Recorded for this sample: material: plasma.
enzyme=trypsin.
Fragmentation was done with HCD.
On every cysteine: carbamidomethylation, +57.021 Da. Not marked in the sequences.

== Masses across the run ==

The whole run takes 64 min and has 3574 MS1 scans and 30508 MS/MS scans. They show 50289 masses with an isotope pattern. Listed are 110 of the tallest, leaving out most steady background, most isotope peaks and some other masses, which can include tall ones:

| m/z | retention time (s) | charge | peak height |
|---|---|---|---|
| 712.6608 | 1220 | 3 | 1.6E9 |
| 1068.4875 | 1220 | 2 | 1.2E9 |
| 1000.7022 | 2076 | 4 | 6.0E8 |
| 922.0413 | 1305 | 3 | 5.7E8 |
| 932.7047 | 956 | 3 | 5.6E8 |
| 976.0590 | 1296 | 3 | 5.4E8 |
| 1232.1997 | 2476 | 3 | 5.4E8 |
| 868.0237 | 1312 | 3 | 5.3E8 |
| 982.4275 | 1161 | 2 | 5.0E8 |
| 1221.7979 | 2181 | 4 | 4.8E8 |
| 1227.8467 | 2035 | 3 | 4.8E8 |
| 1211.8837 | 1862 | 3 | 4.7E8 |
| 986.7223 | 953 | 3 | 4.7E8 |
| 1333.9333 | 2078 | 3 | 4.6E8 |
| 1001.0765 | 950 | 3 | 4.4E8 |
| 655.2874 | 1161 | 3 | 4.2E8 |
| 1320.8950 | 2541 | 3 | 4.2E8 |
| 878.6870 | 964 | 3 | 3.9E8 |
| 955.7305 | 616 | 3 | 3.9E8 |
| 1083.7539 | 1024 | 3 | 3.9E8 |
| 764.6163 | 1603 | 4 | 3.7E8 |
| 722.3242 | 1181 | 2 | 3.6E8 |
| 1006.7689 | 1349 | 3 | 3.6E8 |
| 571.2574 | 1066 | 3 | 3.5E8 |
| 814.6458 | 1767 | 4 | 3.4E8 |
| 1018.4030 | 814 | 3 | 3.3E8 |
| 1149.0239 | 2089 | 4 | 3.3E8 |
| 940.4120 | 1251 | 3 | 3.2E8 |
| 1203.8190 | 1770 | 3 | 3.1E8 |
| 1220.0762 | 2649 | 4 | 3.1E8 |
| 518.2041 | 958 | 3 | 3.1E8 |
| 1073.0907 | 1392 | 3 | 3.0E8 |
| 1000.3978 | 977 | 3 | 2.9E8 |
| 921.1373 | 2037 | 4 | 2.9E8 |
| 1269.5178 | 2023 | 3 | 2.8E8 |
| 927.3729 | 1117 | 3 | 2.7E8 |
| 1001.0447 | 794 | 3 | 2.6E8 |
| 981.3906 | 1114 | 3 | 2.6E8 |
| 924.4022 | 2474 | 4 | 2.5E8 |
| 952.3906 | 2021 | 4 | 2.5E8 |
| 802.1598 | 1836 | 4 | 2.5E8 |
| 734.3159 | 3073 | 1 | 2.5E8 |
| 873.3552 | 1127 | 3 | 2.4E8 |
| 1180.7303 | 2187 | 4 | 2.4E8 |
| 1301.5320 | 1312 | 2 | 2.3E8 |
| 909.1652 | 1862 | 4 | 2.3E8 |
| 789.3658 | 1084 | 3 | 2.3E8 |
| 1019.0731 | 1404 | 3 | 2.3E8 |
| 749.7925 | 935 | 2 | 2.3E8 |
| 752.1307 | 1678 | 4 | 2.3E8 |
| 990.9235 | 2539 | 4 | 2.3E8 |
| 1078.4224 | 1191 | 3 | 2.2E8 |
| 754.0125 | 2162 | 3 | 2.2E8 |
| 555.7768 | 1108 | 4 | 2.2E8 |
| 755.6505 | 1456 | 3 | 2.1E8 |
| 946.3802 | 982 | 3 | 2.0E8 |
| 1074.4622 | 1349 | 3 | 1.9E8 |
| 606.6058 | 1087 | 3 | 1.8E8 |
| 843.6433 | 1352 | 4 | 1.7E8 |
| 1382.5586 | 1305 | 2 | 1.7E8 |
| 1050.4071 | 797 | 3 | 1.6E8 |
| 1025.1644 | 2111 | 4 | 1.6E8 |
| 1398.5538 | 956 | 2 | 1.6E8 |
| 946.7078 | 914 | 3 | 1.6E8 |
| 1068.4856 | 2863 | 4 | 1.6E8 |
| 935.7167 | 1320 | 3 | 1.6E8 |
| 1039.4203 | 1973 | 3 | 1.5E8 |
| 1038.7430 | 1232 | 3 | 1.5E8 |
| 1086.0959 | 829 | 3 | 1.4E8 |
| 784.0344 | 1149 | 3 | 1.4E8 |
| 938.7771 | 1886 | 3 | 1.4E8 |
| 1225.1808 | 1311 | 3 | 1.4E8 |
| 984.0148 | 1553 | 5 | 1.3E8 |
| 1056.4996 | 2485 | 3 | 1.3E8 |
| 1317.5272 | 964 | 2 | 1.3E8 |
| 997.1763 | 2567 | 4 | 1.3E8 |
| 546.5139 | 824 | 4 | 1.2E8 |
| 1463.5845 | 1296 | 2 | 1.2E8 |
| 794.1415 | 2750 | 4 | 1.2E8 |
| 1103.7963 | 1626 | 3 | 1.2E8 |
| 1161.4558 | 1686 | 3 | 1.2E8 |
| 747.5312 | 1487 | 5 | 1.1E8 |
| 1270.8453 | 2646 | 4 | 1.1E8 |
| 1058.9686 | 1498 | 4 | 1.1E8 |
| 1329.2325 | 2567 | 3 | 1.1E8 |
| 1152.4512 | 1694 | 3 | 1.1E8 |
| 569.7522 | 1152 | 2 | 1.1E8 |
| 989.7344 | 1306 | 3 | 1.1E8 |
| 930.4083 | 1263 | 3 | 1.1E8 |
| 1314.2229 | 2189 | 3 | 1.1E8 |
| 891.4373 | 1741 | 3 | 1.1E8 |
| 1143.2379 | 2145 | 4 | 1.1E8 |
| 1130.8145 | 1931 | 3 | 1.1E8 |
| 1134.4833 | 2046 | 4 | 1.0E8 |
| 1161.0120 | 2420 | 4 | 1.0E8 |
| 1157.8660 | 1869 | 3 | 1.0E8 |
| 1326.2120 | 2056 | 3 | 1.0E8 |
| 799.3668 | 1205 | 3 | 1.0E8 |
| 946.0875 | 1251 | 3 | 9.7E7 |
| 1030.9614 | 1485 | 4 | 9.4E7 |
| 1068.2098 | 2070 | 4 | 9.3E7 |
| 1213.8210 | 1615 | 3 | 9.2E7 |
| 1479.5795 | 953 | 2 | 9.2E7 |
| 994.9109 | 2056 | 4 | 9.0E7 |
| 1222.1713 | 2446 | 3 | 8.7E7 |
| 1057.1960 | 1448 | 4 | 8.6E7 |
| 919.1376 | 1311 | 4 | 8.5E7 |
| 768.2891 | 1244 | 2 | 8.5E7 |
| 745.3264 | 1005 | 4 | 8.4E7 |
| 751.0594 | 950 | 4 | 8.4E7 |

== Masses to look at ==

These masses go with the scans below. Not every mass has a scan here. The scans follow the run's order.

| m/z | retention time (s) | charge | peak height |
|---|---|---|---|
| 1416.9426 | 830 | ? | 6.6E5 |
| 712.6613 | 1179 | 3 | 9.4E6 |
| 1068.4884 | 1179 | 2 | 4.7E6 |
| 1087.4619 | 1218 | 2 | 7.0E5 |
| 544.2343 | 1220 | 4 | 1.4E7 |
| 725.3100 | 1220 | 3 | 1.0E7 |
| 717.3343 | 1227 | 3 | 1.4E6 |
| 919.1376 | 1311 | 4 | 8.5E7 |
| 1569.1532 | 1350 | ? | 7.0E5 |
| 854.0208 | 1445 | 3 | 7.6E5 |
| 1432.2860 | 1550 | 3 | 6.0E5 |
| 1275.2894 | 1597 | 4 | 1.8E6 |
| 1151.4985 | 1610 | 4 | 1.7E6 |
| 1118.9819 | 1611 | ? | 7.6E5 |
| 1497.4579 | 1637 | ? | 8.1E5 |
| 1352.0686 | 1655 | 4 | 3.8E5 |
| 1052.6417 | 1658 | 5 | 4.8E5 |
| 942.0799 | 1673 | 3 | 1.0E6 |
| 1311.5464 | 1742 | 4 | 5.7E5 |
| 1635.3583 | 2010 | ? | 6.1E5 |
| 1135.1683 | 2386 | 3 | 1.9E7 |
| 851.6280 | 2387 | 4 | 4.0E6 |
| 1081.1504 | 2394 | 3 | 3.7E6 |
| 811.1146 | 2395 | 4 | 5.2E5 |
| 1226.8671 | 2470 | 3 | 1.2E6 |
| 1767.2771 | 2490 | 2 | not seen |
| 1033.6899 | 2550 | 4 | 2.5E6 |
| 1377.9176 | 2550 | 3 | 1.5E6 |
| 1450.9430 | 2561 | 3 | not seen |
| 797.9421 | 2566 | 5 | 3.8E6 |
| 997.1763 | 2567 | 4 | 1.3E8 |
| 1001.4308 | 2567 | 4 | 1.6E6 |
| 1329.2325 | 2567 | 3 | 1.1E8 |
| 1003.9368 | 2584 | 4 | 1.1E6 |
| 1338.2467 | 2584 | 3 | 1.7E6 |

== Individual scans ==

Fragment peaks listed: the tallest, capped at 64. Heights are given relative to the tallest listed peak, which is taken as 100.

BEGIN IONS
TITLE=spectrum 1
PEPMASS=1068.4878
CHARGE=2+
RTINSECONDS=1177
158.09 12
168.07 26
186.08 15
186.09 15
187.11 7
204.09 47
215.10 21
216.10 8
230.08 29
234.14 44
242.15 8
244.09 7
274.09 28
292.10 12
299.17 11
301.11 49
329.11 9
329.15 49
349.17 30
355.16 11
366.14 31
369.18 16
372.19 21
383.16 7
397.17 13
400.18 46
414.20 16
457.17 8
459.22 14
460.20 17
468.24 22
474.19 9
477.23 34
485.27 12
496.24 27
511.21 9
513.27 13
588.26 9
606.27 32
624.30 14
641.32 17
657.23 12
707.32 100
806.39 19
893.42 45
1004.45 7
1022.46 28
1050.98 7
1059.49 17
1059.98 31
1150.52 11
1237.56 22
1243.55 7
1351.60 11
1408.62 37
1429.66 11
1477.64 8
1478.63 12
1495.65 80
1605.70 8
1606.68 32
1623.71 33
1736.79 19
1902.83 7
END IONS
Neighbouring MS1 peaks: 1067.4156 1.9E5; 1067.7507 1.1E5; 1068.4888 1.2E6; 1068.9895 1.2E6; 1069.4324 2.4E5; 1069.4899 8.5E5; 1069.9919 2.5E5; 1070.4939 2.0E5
Candidates, best first:
1) VDNALQSGNSQESVTEQDSK | 99%
Peaks accounted for:
234.14  y_2
349.17  y_3
477.23  y_4
606.27  y_5
707.32  y_6
806.39  y_7
893.42  y_8
1022.46  y_9
1150.52  y_10
1237.56  y_11
1351.60  y_12
1408.62  y_13
1495.65  y_14
1623.71  y_15
1736.79  y_16
215.10  b_2
329.15  b_3
400.18  b_4
513.27  b_5
641.32  b_6
1243.55  b_12
1429.66  b_14
1902.83  b_18
459.22  y_4-H2O
460.20  y_4-NH3
588.26  y_5-H2O
1004.45  y_9-H2O
1477.64  y_14-H2O
1478.63  y_14-NH3
1605.70  y_15-H2O
1606.68  y_15-NH3
383.16  b_4-NH3
496.24  b_5-NH3
624.30  b_6-NH3
187.11  a_2
372.19  a_4
485.27  a_5
1059.49  precursor-H2O 2+
1059.98  precursor-NH3 2+
158.09  NA-CO internal
186.09  NA internal
216.10  QS internal
230.08  DN internal
242.15  LQ internal
244.09  QD internal
299.17  NAL internal
301.11  DNA internal
414.20  DNAL internal
474.19  TEQD internal

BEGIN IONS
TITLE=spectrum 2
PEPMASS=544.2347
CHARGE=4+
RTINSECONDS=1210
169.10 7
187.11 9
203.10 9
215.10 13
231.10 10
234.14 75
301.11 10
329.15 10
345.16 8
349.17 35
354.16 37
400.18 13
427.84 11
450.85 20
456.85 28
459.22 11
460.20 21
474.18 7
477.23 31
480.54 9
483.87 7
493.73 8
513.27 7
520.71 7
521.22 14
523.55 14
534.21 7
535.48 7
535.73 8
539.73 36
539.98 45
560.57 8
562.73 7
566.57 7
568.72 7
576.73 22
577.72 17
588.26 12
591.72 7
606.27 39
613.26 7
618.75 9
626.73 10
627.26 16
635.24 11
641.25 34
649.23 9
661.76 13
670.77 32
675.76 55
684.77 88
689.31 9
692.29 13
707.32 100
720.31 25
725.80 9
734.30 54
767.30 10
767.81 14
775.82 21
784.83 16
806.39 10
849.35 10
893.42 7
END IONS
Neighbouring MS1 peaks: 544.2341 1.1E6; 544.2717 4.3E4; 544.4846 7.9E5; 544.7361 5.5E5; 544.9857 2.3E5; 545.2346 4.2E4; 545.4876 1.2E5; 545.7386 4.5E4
Relative to scan 1, this peptide measures about 37.95 Da heavier. Shared peaks include that scan's b_5, y_2, y_3, y_4, y_5, y_6, y_7 and y_8.
Candidates, best first:
1) VDNALQSGNSQESVTEQDSK plus a calcium ion in place of two protons (+37.947 Da), site not determined | 90%
Peaks accounted for:
234.14  y_2
349.17  y_3
477.23  y_4
606.27  y_5
707.32  y_6
354.16  y_6 2+
806.39  y_7
893.42  y_8
767.30  y_14 2+
215.10  b_2
329.15  b_3
400.18  b_4
513.27  b_5
459.22  y_4-H2O
460.20  y_4-NH3
588.26  y_5-H2O
689.31  y_6-H2O
345.16  y_6-H2O 2+
187.11  a_2
539.73  precursor-H2O 4+
539.98  precursor-NH3 4+
203.10  TE-CO internal
231.10  TE internal
301.11  DNA internal
474.18  TEQD internal
767.81  y_14 2+ M+1

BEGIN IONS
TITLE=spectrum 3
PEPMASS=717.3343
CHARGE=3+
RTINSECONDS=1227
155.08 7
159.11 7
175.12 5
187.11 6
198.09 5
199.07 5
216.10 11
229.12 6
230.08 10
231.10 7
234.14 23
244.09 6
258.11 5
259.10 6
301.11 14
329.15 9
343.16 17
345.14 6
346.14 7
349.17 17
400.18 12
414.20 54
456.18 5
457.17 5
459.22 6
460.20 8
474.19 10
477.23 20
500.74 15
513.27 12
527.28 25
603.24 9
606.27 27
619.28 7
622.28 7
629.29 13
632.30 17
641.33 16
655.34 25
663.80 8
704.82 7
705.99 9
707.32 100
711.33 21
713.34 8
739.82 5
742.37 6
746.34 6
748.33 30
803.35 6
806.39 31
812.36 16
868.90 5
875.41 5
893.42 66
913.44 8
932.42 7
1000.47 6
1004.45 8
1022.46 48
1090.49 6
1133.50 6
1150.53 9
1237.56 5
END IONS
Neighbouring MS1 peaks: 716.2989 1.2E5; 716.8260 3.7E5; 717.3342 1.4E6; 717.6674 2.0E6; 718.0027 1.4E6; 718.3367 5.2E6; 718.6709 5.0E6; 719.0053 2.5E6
Candidates, best first: not identified

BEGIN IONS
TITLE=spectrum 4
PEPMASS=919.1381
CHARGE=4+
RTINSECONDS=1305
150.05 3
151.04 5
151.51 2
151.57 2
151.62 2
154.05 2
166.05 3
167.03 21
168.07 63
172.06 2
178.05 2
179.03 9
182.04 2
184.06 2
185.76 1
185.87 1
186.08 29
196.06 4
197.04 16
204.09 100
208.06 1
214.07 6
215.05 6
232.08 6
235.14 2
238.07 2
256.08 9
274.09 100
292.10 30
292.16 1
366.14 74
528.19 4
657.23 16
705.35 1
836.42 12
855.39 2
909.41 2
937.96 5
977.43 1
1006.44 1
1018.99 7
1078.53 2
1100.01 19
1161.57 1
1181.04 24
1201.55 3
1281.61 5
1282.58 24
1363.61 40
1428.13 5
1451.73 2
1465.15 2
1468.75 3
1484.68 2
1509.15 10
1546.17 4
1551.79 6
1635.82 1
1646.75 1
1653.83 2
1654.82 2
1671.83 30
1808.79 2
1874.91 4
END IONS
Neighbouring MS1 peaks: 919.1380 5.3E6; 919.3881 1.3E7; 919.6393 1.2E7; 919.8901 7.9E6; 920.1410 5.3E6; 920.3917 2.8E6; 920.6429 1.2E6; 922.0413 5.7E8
Candidates, best first: unassigned

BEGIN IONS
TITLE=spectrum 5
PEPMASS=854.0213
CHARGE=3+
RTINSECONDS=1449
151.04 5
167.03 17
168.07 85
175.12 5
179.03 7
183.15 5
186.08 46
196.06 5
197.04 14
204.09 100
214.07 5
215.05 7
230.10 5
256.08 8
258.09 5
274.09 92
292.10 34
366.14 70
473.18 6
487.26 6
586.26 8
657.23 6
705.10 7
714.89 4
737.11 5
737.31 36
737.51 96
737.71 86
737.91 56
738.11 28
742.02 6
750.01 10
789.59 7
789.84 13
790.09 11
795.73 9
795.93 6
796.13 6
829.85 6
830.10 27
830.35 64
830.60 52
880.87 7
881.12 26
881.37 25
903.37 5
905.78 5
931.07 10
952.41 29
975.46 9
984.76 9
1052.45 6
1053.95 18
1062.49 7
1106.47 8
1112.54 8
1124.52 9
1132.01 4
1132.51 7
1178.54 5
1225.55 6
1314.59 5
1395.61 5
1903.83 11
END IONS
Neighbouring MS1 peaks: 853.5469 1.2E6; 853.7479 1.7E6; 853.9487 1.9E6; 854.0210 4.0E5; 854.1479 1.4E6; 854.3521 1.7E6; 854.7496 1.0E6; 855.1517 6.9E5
Candidates, best first: no peptide assigned

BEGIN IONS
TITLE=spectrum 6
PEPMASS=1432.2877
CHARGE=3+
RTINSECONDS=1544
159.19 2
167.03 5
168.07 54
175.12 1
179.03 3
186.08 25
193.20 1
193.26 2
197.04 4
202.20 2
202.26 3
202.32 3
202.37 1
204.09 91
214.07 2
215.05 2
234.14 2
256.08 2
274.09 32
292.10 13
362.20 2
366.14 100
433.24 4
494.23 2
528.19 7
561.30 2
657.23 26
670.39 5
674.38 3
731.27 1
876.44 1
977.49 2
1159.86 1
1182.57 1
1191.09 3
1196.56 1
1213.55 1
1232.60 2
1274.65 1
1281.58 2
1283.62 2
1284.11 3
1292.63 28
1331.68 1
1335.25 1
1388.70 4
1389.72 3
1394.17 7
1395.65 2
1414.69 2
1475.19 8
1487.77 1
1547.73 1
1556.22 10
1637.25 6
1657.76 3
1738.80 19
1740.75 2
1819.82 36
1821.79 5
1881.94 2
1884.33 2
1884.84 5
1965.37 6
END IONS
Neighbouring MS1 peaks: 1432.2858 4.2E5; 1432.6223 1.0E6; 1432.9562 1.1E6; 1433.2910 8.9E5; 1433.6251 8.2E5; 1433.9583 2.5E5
Candidates, best first:
1) NN(+1913.68)ATVHEQVGGPSLTSDLQAQSK | 90%
Peaks accounted for:
234.14  y_2
362.20  y_3
433.24  y_4
561.30  y_5
674.38  y_6
876.44  y_8
977.49  y_9
1274.65  y_12
1331.68  y_13
1388.70  y_14
1487.77  y_15
1881.94  y_18
168.07  HexNAc-2H2O
186.08  HexNAc-H2O
204.09  HexNAc
274.09  NeuAc-H2O
292.10  NeuAc
366.14  HexHexNAc
528.19  Hex2HexNAc
657.23  HexHexNAcNeuAc
1191.09  Y0 2+
1292.63  Y1 2+
1394.17  Y2 2+
1475.19  Y3 2+
1556.22  Y4 2+
1637.25  Y5 2+
494.23  VHEQ internal

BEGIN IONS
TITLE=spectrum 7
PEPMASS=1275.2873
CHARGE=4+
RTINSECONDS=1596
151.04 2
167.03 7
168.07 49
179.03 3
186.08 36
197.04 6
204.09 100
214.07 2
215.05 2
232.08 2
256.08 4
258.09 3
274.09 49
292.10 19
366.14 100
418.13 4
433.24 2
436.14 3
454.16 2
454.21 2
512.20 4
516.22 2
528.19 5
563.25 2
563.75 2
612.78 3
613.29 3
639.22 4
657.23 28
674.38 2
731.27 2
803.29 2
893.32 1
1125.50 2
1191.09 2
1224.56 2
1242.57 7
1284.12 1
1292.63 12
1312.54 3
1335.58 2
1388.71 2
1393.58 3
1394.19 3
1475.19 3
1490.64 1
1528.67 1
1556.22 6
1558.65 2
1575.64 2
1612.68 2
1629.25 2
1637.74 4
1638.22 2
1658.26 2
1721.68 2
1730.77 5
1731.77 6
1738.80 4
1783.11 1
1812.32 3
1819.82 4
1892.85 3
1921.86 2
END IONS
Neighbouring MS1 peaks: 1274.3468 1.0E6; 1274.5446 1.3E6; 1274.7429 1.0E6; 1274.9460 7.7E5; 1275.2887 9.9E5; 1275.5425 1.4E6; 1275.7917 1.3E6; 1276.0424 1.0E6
Candidates, best first: unidentified

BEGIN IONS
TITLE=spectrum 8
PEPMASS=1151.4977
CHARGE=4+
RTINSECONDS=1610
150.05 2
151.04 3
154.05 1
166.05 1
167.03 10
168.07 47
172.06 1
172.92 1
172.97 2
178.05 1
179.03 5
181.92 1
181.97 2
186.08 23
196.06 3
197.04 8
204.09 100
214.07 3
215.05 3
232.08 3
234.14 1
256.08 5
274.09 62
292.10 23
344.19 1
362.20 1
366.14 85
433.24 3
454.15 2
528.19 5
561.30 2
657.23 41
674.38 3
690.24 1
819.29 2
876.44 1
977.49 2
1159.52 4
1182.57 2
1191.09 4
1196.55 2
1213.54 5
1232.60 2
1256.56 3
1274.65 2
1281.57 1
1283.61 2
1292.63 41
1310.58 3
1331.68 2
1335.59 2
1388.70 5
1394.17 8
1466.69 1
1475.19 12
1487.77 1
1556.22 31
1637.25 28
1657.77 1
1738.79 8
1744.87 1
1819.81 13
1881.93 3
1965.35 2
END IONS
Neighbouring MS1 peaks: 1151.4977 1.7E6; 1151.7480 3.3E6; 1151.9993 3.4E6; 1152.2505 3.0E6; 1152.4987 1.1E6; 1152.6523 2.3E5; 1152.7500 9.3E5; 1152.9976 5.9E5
Candidates, best first:
1) NNATVHEQVGGPSLTSDLQAQSK plus an N-glycan near 2222 Da; its composition is open | 90%
Peaks accounted for:
234.14  y_2
362.20  y_3
433.24  y_4
561.30  y_5
674.38  y_6
876.44  y_8
977.49  y_9
1274.65  y_12
1331.68  y_13
1388.70  y_14
1487.77  y_15
1744.87  y_17
1881.93  y_18
344.19  y_3-H2O
168.07  HexNAc-2H2O
186.08  HexNAc-H2O
204.09  HexNAc
274.09  NeuAc-H2O
292.10  NeuAc
366.14  HexHexNAc
528.19  Hex2HexNAc
657.23  HexHexNAcNeuAc
1191.09  Y0 2+
1292.63  Y1 2+
1394.17  Y2 2+
1475.19  Y3 2+
1556.22  Y4 2+
1637.25  Y5 2+

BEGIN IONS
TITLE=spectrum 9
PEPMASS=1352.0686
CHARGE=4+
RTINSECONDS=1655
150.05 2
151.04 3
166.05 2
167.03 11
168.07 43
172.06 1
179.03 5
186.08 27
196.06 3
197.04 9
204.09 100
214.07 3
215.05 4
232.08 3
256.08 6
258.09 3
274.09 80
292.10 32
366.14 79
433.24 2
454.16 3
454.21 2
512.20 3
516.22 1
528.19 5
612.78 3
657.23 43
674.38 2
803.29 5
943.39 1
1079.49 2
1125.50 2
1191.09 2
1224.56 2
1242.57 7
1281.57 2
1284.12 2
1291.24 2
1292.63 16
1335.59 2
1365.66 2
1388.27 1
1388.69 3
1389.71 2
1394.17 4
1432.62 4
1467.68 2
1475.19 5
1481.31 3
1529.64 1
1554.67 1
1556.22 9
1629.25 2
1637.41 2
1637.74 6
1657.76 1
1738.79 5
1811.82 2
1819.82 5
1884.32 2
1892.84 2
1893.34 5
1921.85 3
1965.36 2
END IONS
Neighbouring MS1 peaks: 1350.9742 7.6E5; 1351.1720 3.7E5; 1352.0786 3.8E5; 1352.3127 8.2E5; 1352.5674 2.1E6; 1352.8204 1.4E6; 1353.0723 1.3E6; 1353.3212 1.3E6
Candidates, best first: no peptide assigned

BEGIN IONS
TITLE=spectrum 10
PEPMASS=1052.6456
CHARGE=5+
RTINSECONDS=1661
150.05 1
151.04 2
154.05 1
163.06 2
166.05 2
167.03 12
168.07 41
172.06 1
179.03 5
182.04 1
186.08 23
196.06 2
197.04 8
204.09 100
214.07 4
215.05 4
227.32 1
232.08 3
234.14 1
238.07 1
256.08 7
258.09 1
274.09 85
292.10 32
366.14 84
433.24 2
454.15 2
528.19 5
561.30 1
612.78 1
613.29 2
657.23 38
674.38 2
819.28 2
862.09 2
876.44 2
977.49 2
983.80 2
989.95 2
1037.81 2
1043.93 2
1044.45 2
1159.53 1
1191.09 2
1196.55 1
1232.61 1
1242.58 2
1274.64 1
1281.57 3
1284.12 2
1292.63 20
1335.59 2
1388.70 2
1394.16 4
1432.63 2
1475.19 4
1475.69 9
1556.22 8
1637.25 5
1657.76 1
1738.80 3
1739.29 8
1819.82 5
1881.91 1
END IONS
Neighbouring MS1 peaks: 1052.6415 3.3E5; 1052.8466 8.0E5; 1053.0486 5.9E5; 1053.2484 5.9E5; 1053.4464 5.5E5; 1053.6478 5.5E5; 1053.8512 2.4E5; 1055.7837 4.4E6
Candidates, best first:
1) NNATVHEQVGGPSLTSDLQAQSK, glycosylated (about 2878 Da of glycan, composition uncertain) | 90%
Peaks accounted for:
234.14  y_2
433.24  y_4
561.30  y_5
674.38  y_6
876.44  y_8
977.49  y_9
1274.64  y_12
1388.70  y_14
1881.91  y_18
168.07  HexNAc-2H2O
186.08  HexNAc-H2O
204.09  HexNAc
274.09  NeuAc-H2O
292.10  NeuAc
366.14  HexHexNAc
528.19  Hex2HexNAc
657.23  HexHexNAcNeuAc
862.09  Y1 3+
983.80  Y3 3+
1037.81  Y4 3+
1191.09  Y0 2+
1292.63  Y1 2+
1394.16  Y2 2+
1475.19  Y3 2+
1556.22  Y4 2+
1637.25  Y5 2+
1475.69  Y3 2+ M+1

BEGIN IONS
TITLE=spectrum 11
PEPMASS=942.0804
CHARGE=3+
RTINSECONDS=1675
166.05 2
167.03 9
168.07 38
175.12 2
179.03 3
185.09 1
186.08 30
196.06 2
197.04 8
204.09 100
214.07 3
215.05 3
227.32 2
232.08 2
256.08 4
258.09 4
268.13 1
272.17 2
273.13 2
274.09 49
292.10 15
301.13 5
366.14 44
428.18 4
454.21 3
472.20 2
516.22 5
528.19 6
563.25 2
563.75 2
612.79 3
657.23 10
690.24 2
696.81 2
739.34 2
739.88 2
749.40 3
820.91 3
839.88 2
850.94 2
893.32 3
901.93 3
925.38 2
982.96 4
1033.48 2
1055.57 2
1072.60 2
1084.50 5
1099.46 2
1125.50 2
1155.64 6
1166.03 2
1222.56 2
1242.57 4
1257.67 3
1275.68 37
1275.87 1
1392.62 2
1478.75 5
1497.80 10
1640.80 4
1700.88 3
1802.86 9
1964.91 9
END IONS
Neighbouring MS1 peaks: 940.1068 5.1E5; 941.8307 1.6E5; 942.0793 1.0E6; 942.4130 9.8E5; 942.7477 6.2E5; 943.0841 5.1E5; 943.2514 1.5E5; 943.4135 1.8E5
Candidates, best first: unidentified

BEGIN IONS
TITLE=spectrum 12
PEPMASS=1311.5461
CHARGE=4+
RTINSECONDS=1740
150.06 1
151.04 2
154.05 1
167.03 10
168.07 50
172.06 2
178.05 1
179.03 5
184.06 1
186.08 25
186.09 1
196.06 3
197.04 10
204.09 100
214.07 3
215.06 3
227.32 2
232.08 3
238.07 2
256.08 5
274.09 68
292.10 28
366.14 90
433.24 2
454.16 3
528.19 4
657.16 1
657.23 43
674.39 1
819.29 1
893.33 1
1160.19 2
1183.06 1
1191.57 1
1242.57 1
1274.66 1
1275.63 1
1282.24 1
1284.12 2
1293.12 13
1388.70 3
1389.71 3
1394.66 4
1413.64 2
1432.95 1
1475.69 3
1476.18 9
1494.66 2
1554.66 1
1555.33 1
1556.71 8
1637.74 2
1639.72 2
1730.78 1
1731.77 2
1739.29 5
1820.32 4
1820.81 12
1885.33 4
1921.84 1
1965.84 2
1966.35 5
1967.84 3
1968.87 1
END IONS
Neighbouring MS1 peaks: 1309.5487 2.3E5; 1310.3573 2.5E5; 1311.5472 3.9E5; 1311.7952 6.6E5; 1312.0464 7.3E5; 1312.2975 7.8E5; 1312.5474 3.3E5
Candidates, best first: no confident match

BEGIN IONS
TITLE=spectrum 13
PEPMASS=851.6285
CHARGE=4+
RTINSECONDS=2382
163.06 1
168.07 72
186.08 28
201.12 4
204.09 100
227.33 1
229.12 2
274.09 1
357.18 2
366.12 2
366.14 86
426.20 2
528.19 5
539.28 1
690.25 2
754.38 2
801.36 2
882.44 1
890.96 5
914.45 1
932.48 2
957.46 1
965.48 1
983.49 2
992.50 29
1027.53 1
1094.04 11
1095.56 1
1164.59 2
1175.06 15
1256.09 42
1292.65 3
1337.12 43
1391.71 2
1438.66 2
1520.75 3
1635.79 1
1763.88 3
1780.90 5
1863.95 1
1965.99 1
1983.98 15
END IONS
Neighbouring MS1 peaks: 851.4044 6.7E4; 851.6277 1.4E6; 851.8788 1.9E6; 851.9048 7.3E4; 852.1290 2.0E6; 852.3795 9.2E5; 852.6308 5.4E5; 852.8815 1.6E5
Candidates, best first:
1) DLQSLEDILHQVEN(+1622.58)K | 90%
Peaks accounted for:
754.38  y_6
229.12  b_2
357.18  b_3
801.36  b_7
914.45  b_8
1027.53  b_9
1164.59  b_10
1292.65  b_11
1391.71  b_12
1520.75  b_13
426.20  b_4-H2O
539.28  b_5-H2O
201.12  a_2
168.07  HexNAc-2H2O
186.08  HexNAc-H2O
204.09  HexNAc
366.14  HexHexNAc
528.19  Hex2HexNAc
890.96  Y0 2+
992.50  Y1 2+
1094.04  Y2 2+
1175.06  Y3 2+
1256.09  Y4 2+
1337.12  Y5 2+
1780.90  Y0
1983.98  Y1

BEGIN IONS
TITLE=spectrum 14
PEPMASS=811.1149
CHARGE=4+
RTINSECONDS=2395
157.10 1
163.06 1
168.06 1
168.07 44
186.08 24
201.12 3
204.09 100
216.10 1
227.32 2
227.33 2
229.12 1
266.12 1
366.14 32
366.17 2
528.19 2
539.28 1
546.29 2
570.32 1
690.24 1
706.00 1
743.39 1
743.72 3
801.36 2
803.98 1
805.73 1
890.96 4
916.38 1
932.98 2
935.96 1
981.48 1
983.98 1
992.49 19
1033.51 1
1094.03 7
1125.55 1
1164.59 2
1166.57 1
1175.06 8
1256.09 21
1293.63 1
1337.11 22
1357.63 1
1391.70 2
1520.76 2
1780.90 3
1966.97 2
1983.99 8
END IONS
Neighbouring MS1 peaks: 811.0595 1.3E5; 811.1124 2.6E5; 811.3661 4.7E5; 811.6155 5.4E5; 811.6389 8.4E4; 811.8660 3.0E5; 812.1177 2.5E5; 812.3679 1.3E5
Candidates, best first:
1) DLQSLEDILHQVEN(+1460.53)K | 90%
Peaks accounted for:
229.12  b_2
801.36  b_7
1164.59  b_10
1391.70  b_12
1520.76  b_13
539.28  b_5-H2O
201.12  a_2
168.07  HexNAc-2H2O
186.08  HexNAc-H2O
204.09  HexNAc
366.14  HexHexNAc
528.19  Hex2HexNAc
890.96  Y0 2+
992.49  Y1 2+
1094.03  Y2 2+
1175.06  Y3 2+
1256.09  Y4 2+
1337.11  Y5 2+
1780.90  Y0
1983.99  Y1
216.10  QS internal
266.12  HQ internal

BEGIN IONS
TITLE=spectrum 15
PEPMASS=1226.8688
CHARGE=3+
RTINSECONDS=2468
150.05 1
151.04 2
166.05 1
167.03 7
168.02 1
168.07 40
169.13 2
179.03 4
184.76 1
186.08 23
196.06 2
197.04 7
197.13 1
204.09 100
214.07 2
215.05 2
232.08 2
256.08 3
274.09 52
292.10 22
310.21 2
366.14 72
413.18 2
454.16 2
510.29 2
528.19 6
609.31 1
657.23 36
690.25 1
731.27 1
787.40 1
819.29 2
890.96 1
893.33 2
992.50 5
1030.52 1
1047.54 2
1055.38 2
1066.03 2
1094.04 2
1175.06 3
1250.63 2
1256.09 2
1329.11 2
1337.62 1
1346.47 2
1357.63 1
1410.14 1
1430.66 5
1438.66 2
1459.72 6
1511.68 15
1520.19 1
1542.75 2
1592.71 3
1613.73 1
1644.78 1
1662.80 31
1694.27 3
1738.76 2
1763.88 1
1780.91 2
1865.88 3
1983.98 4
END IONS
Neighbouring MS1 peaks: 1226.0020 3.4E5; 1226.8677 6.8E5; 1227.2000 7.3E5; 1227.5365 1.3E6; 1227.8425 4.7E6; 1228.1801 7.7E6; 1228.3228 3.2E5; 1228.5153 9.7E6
Candidates, best first: unknown

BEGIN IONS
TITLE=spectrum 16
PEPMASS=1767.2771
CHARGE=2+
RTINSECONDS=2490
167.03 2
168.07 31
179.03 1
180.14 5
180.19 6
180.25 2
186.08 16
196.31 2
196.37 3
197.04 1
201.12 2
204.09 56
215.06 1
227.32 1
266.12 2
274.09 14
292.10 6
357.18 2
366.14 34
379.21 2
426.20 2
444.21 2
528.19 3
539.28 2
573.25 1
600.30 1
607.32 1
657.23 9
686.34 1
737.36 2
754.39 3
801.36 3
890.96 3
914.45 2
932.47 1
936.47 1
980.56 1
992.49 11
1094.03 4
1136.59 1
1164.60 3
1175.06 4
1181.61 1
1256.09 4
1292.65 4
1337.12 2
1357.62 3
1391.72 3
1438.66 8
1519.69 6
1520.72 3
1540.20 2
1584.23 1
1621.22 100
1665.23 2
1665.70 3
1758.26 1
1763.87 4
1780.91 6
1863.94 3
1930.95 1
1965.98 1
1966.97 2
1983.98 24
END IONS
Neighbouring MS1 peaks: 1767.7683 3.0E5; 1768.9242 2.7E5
Candidates, best first:
1) DLQSLEDILHQVEN(+1751.62)K via the M+1 peak | 90%
Peaks accounted for:
754.39  y_6
980.56  y_8
357.18  b_3
444.21  b_4
686.34  b_6
801.36  b_7
914.45  b_8
1164.60  b_10
1292.65  b_11
1391.72  b_12
600.30  y_5-NH3
737.36  y_6-NH3
426.20  b_4-H2O
539.28  b_5-H2O
201.12  a_2
1136.59  a_10
168.07  HexNAc-2H2O
186.08  HexNAc-H2O
204.09  HexNAc
274.09  NeuAc-H2O
292.10  NeuAc
366.14  HexHexNAc
528.19  Hex2HexNAc
657.23  HexHexNAcNeuAc
890.96  Y0 2+
992.49  Y1 2+
1094.03  Y2 2+
1175.06  Y3 2+
1256.09  Y4 2+
1337.12  Y5 2+
1780.91  Y0
1983.98  Y1
266.12  HQ internal
379.21  LHQ internal

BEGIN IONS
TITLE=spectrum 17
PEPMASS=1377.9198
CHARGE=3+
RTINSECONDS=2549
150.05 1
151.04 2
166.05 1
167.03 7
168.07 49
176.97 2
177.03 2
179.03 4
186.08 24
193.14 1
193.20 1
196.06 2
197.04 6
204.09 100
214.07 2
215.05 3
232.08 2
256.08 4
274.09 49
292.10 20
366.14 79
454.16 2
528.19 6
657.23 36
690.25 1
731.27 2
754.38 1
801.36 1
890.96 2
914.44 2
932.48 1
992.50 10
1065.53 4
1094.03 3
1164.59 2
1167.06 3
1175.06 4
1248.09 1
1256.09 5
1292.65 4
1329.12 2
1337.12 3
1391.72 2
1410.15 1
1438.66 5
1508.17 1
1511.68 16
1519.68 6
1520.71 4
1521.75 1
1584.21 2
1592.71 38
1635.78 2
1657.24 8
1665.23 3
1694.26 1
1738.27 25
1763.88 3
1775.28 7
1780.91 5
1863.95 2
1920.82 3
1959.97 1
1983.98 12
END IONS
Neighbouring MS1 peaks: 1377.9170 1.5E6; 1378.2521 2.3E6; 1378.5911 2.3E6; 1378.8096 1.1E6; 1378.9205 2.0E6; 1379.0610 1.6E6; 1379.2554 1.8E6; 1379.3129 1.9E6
Candidates, best first:
1) DLQSLEDILHQVEN(+2350.83)K | 90%
Peaks accounted for:
754.38  y_6
801.36  b_7
914.44  b_8
1164.59  b_10
1292.65  b_11
1391.72  b_12
168.07  HexNAc-2H2O
186.08  HexNAc-H2O
204.09  HexNAc
274.09  NeuAc-H2O
292.10  NeuAc
366.14  HexHexNAc
528.19  Hex2HexNAc
657.23  HexHexNAcNeuAc
890.96  Y0 2+
992.50  Y1 2+
1065.53  Y1+Fuc 2+
1094.03  Y2 2+
1167.06  Y2+Fuc 2+
1175.06  Y3 2+
1256.09  Y4 2+
1337.12  Y5 2+
1780.91  Y0
1983.98  Y1

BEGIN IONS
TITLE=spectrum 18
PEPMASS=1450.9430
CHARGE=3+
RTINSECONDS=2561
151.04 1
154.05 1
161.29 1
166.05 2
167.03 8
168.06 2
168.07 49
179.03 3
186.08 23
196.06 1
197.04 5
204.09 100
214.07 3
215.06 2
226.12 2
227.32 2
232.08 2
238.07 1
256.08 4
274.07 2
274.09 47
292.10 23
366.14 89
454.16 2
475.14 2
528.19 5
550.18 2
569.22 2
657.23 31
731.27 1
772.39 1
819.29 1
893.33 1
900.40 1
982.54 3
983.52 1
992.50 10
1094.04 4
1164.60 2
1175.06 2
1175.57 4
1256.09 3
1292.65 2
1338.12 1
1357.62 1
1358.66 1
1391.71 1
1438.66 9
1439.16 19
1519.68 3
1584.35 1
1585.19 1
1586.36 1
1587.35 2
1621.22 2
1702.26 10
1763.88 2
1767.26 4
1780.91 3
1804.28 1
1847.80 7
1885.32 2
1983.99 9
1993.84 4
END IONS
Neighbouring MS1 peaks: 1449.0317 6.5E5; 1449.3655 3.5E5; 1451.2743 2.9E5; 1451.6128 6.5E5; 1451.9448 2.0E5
Candidates, best first:
1) DLQSLEDILHQVEN(+2569.90)K | 90%
Peaks accounted for:
1164.60  b_10
1292.65  b_11
1391.71  b_12
168.07  HexNAc-2H2O
186.08  HexNAc-H2O
204.09  HexNAc
274.09  NeuAc-H2O
292.10  NeuAc
366.14  HexHexNAc
528.19  Hex2HexNAc
657.23  HexHexNAcNeuAc
992.50  Y1 2+
1094.04  Y2 2+
1175.06  Y3 2+
1256.09  Y4 2+
1780.91  Y0
1983.99  Y1
1175.57  Y3 2+ M+1

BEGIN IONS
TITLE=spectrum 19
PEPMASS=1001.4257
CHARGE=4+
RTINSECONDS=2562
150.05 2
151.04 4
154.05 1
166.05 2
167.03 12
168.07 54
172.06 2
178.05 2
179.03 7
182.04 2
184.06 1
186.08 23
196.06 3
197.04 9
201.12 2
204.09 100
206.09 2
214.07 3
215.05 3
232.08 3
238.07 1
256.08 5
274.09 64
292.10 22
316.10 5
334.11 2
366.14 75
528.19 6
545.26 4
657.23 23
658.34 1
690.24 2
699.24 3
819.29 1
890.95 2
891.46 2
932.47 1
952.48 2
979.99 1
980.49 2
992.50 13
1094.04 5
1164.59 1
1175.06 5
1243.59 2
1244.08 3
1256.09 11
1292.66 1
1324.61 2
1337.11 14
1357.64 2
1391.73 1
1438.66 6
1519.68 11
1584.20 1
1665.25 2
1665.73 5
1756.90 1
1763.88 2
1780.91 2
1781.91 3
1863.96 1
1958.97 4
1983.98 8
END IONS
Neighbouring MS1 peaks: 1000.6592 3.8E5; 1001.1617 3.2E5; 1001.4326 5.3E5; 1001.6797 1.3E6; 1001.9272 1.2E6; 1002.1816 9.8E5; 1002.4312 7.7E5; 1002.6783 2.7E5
Candidates, best first:
1) DLQSLEDILHQVENK carrying about 2222 Da of N-glycan of unsettled composition | 90%
Peaks accounted for:
1164.59  b_10
1292.66  b_11
1391.73  b_12
201.12  a_2
168.07  HexNAc-2H2O
186.08  HexNAc-H2O
204.09  HexNAc
274.09  NeuAc-H2O
292.10  NeuAc
366.14  HexHexNAc
528.19  Hex2HexNAc
657.23  HexHexNAcNeuAc
890.95  Y0 2+
992.50  Y1 2+
1094.04  Y2 2+
1175.06  Y3 2+
1256.09  Y4 2+
1337.11  Y5 2+
1780.91  Y0
1983.98  Y1
891.46  Y0 2+ M+1
1781.91  Y0 M+1

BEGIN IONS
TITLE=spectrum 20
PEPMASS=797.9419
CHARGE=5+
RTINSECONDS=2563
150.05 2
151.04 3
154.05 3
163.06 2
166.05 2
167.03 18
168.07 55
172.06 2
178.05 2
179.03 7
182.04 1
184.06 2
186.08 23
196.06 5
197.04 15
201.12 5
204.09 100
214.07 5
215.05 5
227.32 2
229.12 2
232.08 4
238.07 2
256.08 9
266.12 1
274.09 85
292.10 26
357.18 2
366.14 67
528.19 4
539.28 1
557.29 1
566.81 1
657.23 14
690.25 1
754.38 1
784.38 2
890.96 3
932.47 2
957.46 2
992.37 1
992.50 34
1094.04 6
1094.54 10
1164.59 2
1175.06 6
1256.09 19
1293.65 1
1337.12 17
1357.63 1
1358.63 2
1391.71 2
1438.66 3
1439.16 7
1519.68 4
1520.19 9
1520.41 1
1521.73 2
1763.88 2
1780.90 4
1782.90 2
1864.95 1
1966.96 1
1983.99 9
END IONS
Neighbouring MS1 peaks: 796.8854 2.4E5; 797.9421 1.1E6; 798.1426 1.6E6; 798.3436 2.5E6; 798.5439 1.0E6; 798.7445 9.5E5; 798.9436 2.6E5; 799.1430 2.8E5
Candidates, best first:
1) DLQSLEDILHQVEN(+2204.77)K | 90%
Peaks accounted for:
754.38  y_6
229.12  b_2
357.18  b_3
557.29  b_5
1164.59  b_10
1391.71  b_12
539.28  b_5-H2O
201.12  a_2
168.07  HexNAc-2H2O
186.08  HexNAc-H2O
204.09  HexNAc
274.09  NeuAc-H2O
292.10  NeuAc
366.14  HexHexNAc
528.19  Hex2HexNAc
657.23  HexHexNAcNeuAc
890.96  Y0 2+
992.50  Y1 2+
1094.04  Y2 2+
1175.06  Y3 2+
1256.09  Y4 2+
1337.12  Y5 2+
1780.90  Y0
1983.99  Y1
266.12  HQ internal
1094.54  Y2 2+ M+1

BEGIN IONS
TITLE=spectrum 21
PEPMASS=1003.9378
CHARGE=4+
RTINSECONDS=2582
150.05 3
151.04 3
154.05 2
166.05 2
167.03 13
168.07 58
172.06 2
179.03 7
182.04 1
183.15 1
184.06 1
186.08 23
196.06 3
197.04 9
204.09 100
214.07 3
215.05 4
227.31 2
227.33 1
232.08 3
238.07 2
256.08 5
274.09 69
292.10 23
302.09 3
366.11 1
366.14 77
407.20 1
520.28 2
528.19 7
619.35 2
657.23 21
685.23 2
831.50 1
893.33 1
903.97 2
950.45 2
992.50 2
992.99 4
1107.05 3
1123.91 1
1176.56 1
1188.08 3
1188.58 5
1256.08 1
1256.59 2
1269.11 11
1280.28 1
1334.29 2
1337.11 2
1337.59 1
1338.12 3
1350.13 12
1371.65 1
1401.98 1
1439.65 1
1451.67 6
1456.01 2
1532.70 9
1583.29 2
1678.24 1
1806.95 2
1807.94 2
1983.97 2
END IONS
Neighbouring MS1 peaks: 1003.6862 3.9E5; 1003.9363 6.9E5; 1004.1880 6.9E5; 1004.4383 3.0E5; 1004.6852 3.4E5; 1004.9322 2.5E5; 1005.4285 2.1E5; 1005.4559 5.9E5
Candidates, best first:
1) LPYQGN(+2204.77)ATMLVVLMEK via the M+1 peak | 90%
Peaks accounted for:
407.20  y_3
520.28  y_4
619.35  y_5
831.50  y_7
183.15  a_2
168.07  HexNAc-2H2O
186.08  HexNAc-H2O
204.09  HexNAc
274.09  NeuAc-H2O
292.10  NeuAc
366.14  HexHexNAc
528.19  Hex2HexNAc
657.23  HexHexNAcNeuAc
903.97  Y0 2+
1107.05  Y2 2+
1188.08  Y3 2+
1269.11  Y4 2+
1350.13  Y5 2+
1806.95  Y0
1188.58  Y3 2+ M+1
1807.94  Y0 M+1

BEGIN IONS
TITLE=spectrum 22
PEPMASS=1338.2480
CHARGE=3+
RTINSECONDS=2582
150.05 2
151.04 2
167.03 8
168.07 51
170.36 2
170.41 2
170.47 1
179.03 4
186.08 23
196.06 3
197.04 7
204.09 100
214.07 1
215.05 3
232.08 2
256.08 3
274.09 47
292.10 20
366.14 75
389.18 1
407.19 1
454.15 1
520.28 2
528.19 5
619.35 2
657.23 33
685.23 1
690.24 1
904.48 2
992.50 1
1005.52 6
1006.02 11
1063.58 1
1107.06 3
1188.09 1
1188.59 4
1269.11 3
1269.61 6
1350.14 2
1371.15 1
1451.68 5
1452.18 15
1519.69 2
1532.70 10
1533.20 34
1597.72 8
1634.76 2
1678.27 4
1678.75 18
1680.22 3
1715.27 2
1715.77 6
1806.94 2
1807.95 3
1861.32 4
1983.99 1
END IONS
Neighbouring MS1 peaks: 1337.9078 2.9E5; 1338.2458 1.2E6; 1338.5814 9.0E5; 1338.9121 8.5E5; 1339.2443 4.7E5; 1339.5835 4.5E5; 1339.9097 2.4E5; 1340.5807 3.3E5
Candidates, best first:
1) LPYQGN(+2204.77)ATMLVVLMEK via the M+1 peak | 90%
Peaks accounted for:
407.19  y_3
520.28  y_4
619.35  y_5
1063.58  y_9
1188.59  b_11
389.18  y_3-H2O
168.07  HexNAc-2H2O
186.08  HexNAc-H2O
204.09  HexNAc
274.09  NeuAc-H2O
292.10  NeuAc
366.14  HexHexNAc
528.19  Hex2HexNAc
657.23  HexHexNAcNeuAc
1005.52  Y1 2+
1107.06  Y2 2+
1188.09  Y3 2+
1269.11  Y4 2+
1350.14  Y5 2+
1806.94  Y0
1006.02  Y1 2+ M+1
1269.61  Y4 2+ M+1
1807.95  Y0 M+1

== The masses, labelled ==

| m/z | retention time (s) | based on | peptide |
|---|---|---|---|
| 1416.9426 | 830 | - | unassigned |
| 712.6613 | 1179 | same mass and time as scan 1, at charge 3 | VDNALQSGNSQESVTEQDSK |
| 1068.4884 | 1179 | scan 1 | VDNALQSGNSQESVTEQDSK |
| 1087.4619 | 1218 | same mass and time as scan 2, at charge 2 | VDNALQSGNSQESVTEQDSK with a calcium ion in place of two protons (+37.947 Da) (unlocalised) |
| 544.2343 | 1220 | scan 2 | VDNALQSGNSQESVTEQDSK with a calcium ion in place of two protons (+37.947 Da); the site is not settled |
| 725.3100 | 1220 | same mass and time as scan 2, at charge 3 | VDNALQSGNSQESVTEQDSK with a calcium ion in place of two protons (+37.947 Da) (unlocalised) |
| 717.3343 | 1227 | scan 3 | unassigned |
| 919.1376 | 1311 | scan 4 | unassigned |
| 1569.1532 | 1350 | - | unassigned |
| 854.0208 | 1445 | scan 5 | unassigned |
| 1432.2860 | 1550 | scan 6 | NN(+1913.68)ATVHEQVGGPSLTSDLQAQSK |
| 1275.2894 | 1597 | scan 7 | unassigned |
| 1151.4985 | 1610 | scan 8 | NNATVHEQVGGPSLTSDLQAQSK carrying about 2222 Da of N-glycan of unsettled composition |
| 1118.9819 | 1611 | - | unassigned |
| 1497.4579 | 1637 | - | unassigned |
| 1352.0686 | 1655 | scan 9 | unassigned |
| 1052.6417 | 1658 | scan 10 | NNATVHEQVGGPSLTSDLQAQSK plus an N-glycan near 2878 Da; its composition is open |
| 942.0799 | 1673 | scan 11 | unassigned |
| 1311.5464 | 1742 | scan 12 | unassigned |
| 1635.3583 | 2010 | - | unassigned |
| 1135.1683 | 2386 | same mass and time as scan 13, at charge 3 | DLQSLEDILHQVEN(+1622.58)K |
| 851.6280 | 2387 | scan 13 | DLQSLEDILHQVEN(+1622.58)K |
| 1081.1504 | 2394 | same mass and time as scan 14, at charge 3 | DLQSLEDILHQVEN(+1460.53)K |
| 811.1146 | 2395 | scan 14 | DLQSLEDILHQVEN(+1460.53)K |
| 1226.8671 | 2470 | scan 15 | unassigned |
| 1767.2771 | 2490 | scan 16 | DLQSLEDILHQVEN(+1751.62)K via the M+1 peak |
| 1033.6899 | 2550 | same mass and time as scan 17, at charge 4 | DLQSLEDILHQVEN(+2350.83)K |
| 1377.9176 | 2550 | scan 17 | DLQSLEDILHQVEN(+2350.83)K |
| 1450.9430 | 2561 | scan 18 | DLQSLEDILHQVEN(+2569.90)K |
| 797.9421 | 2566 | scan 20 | DLQSLEDILHQVEN(+2204.77)K |
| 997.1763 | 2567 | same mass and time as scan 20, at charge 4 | DLQSLEDILHQVEN(+2204.77)K |
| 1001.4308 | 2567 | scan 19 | DLQSLEDILHQVENK carrying about 2222 Da of N-glycan of unsettled composition |
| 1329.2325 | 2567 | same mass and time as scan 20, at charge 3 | DLQSLEDILHQVEN(+2204.77)K |
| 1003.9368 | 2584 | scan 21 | LPYQGN(+2204.77)ATMLVVLMEK via the M+1 peak |
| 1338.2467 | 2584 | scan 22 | LPYQGN(+2204.77)ATMLVVLMEK via the M+1 peak |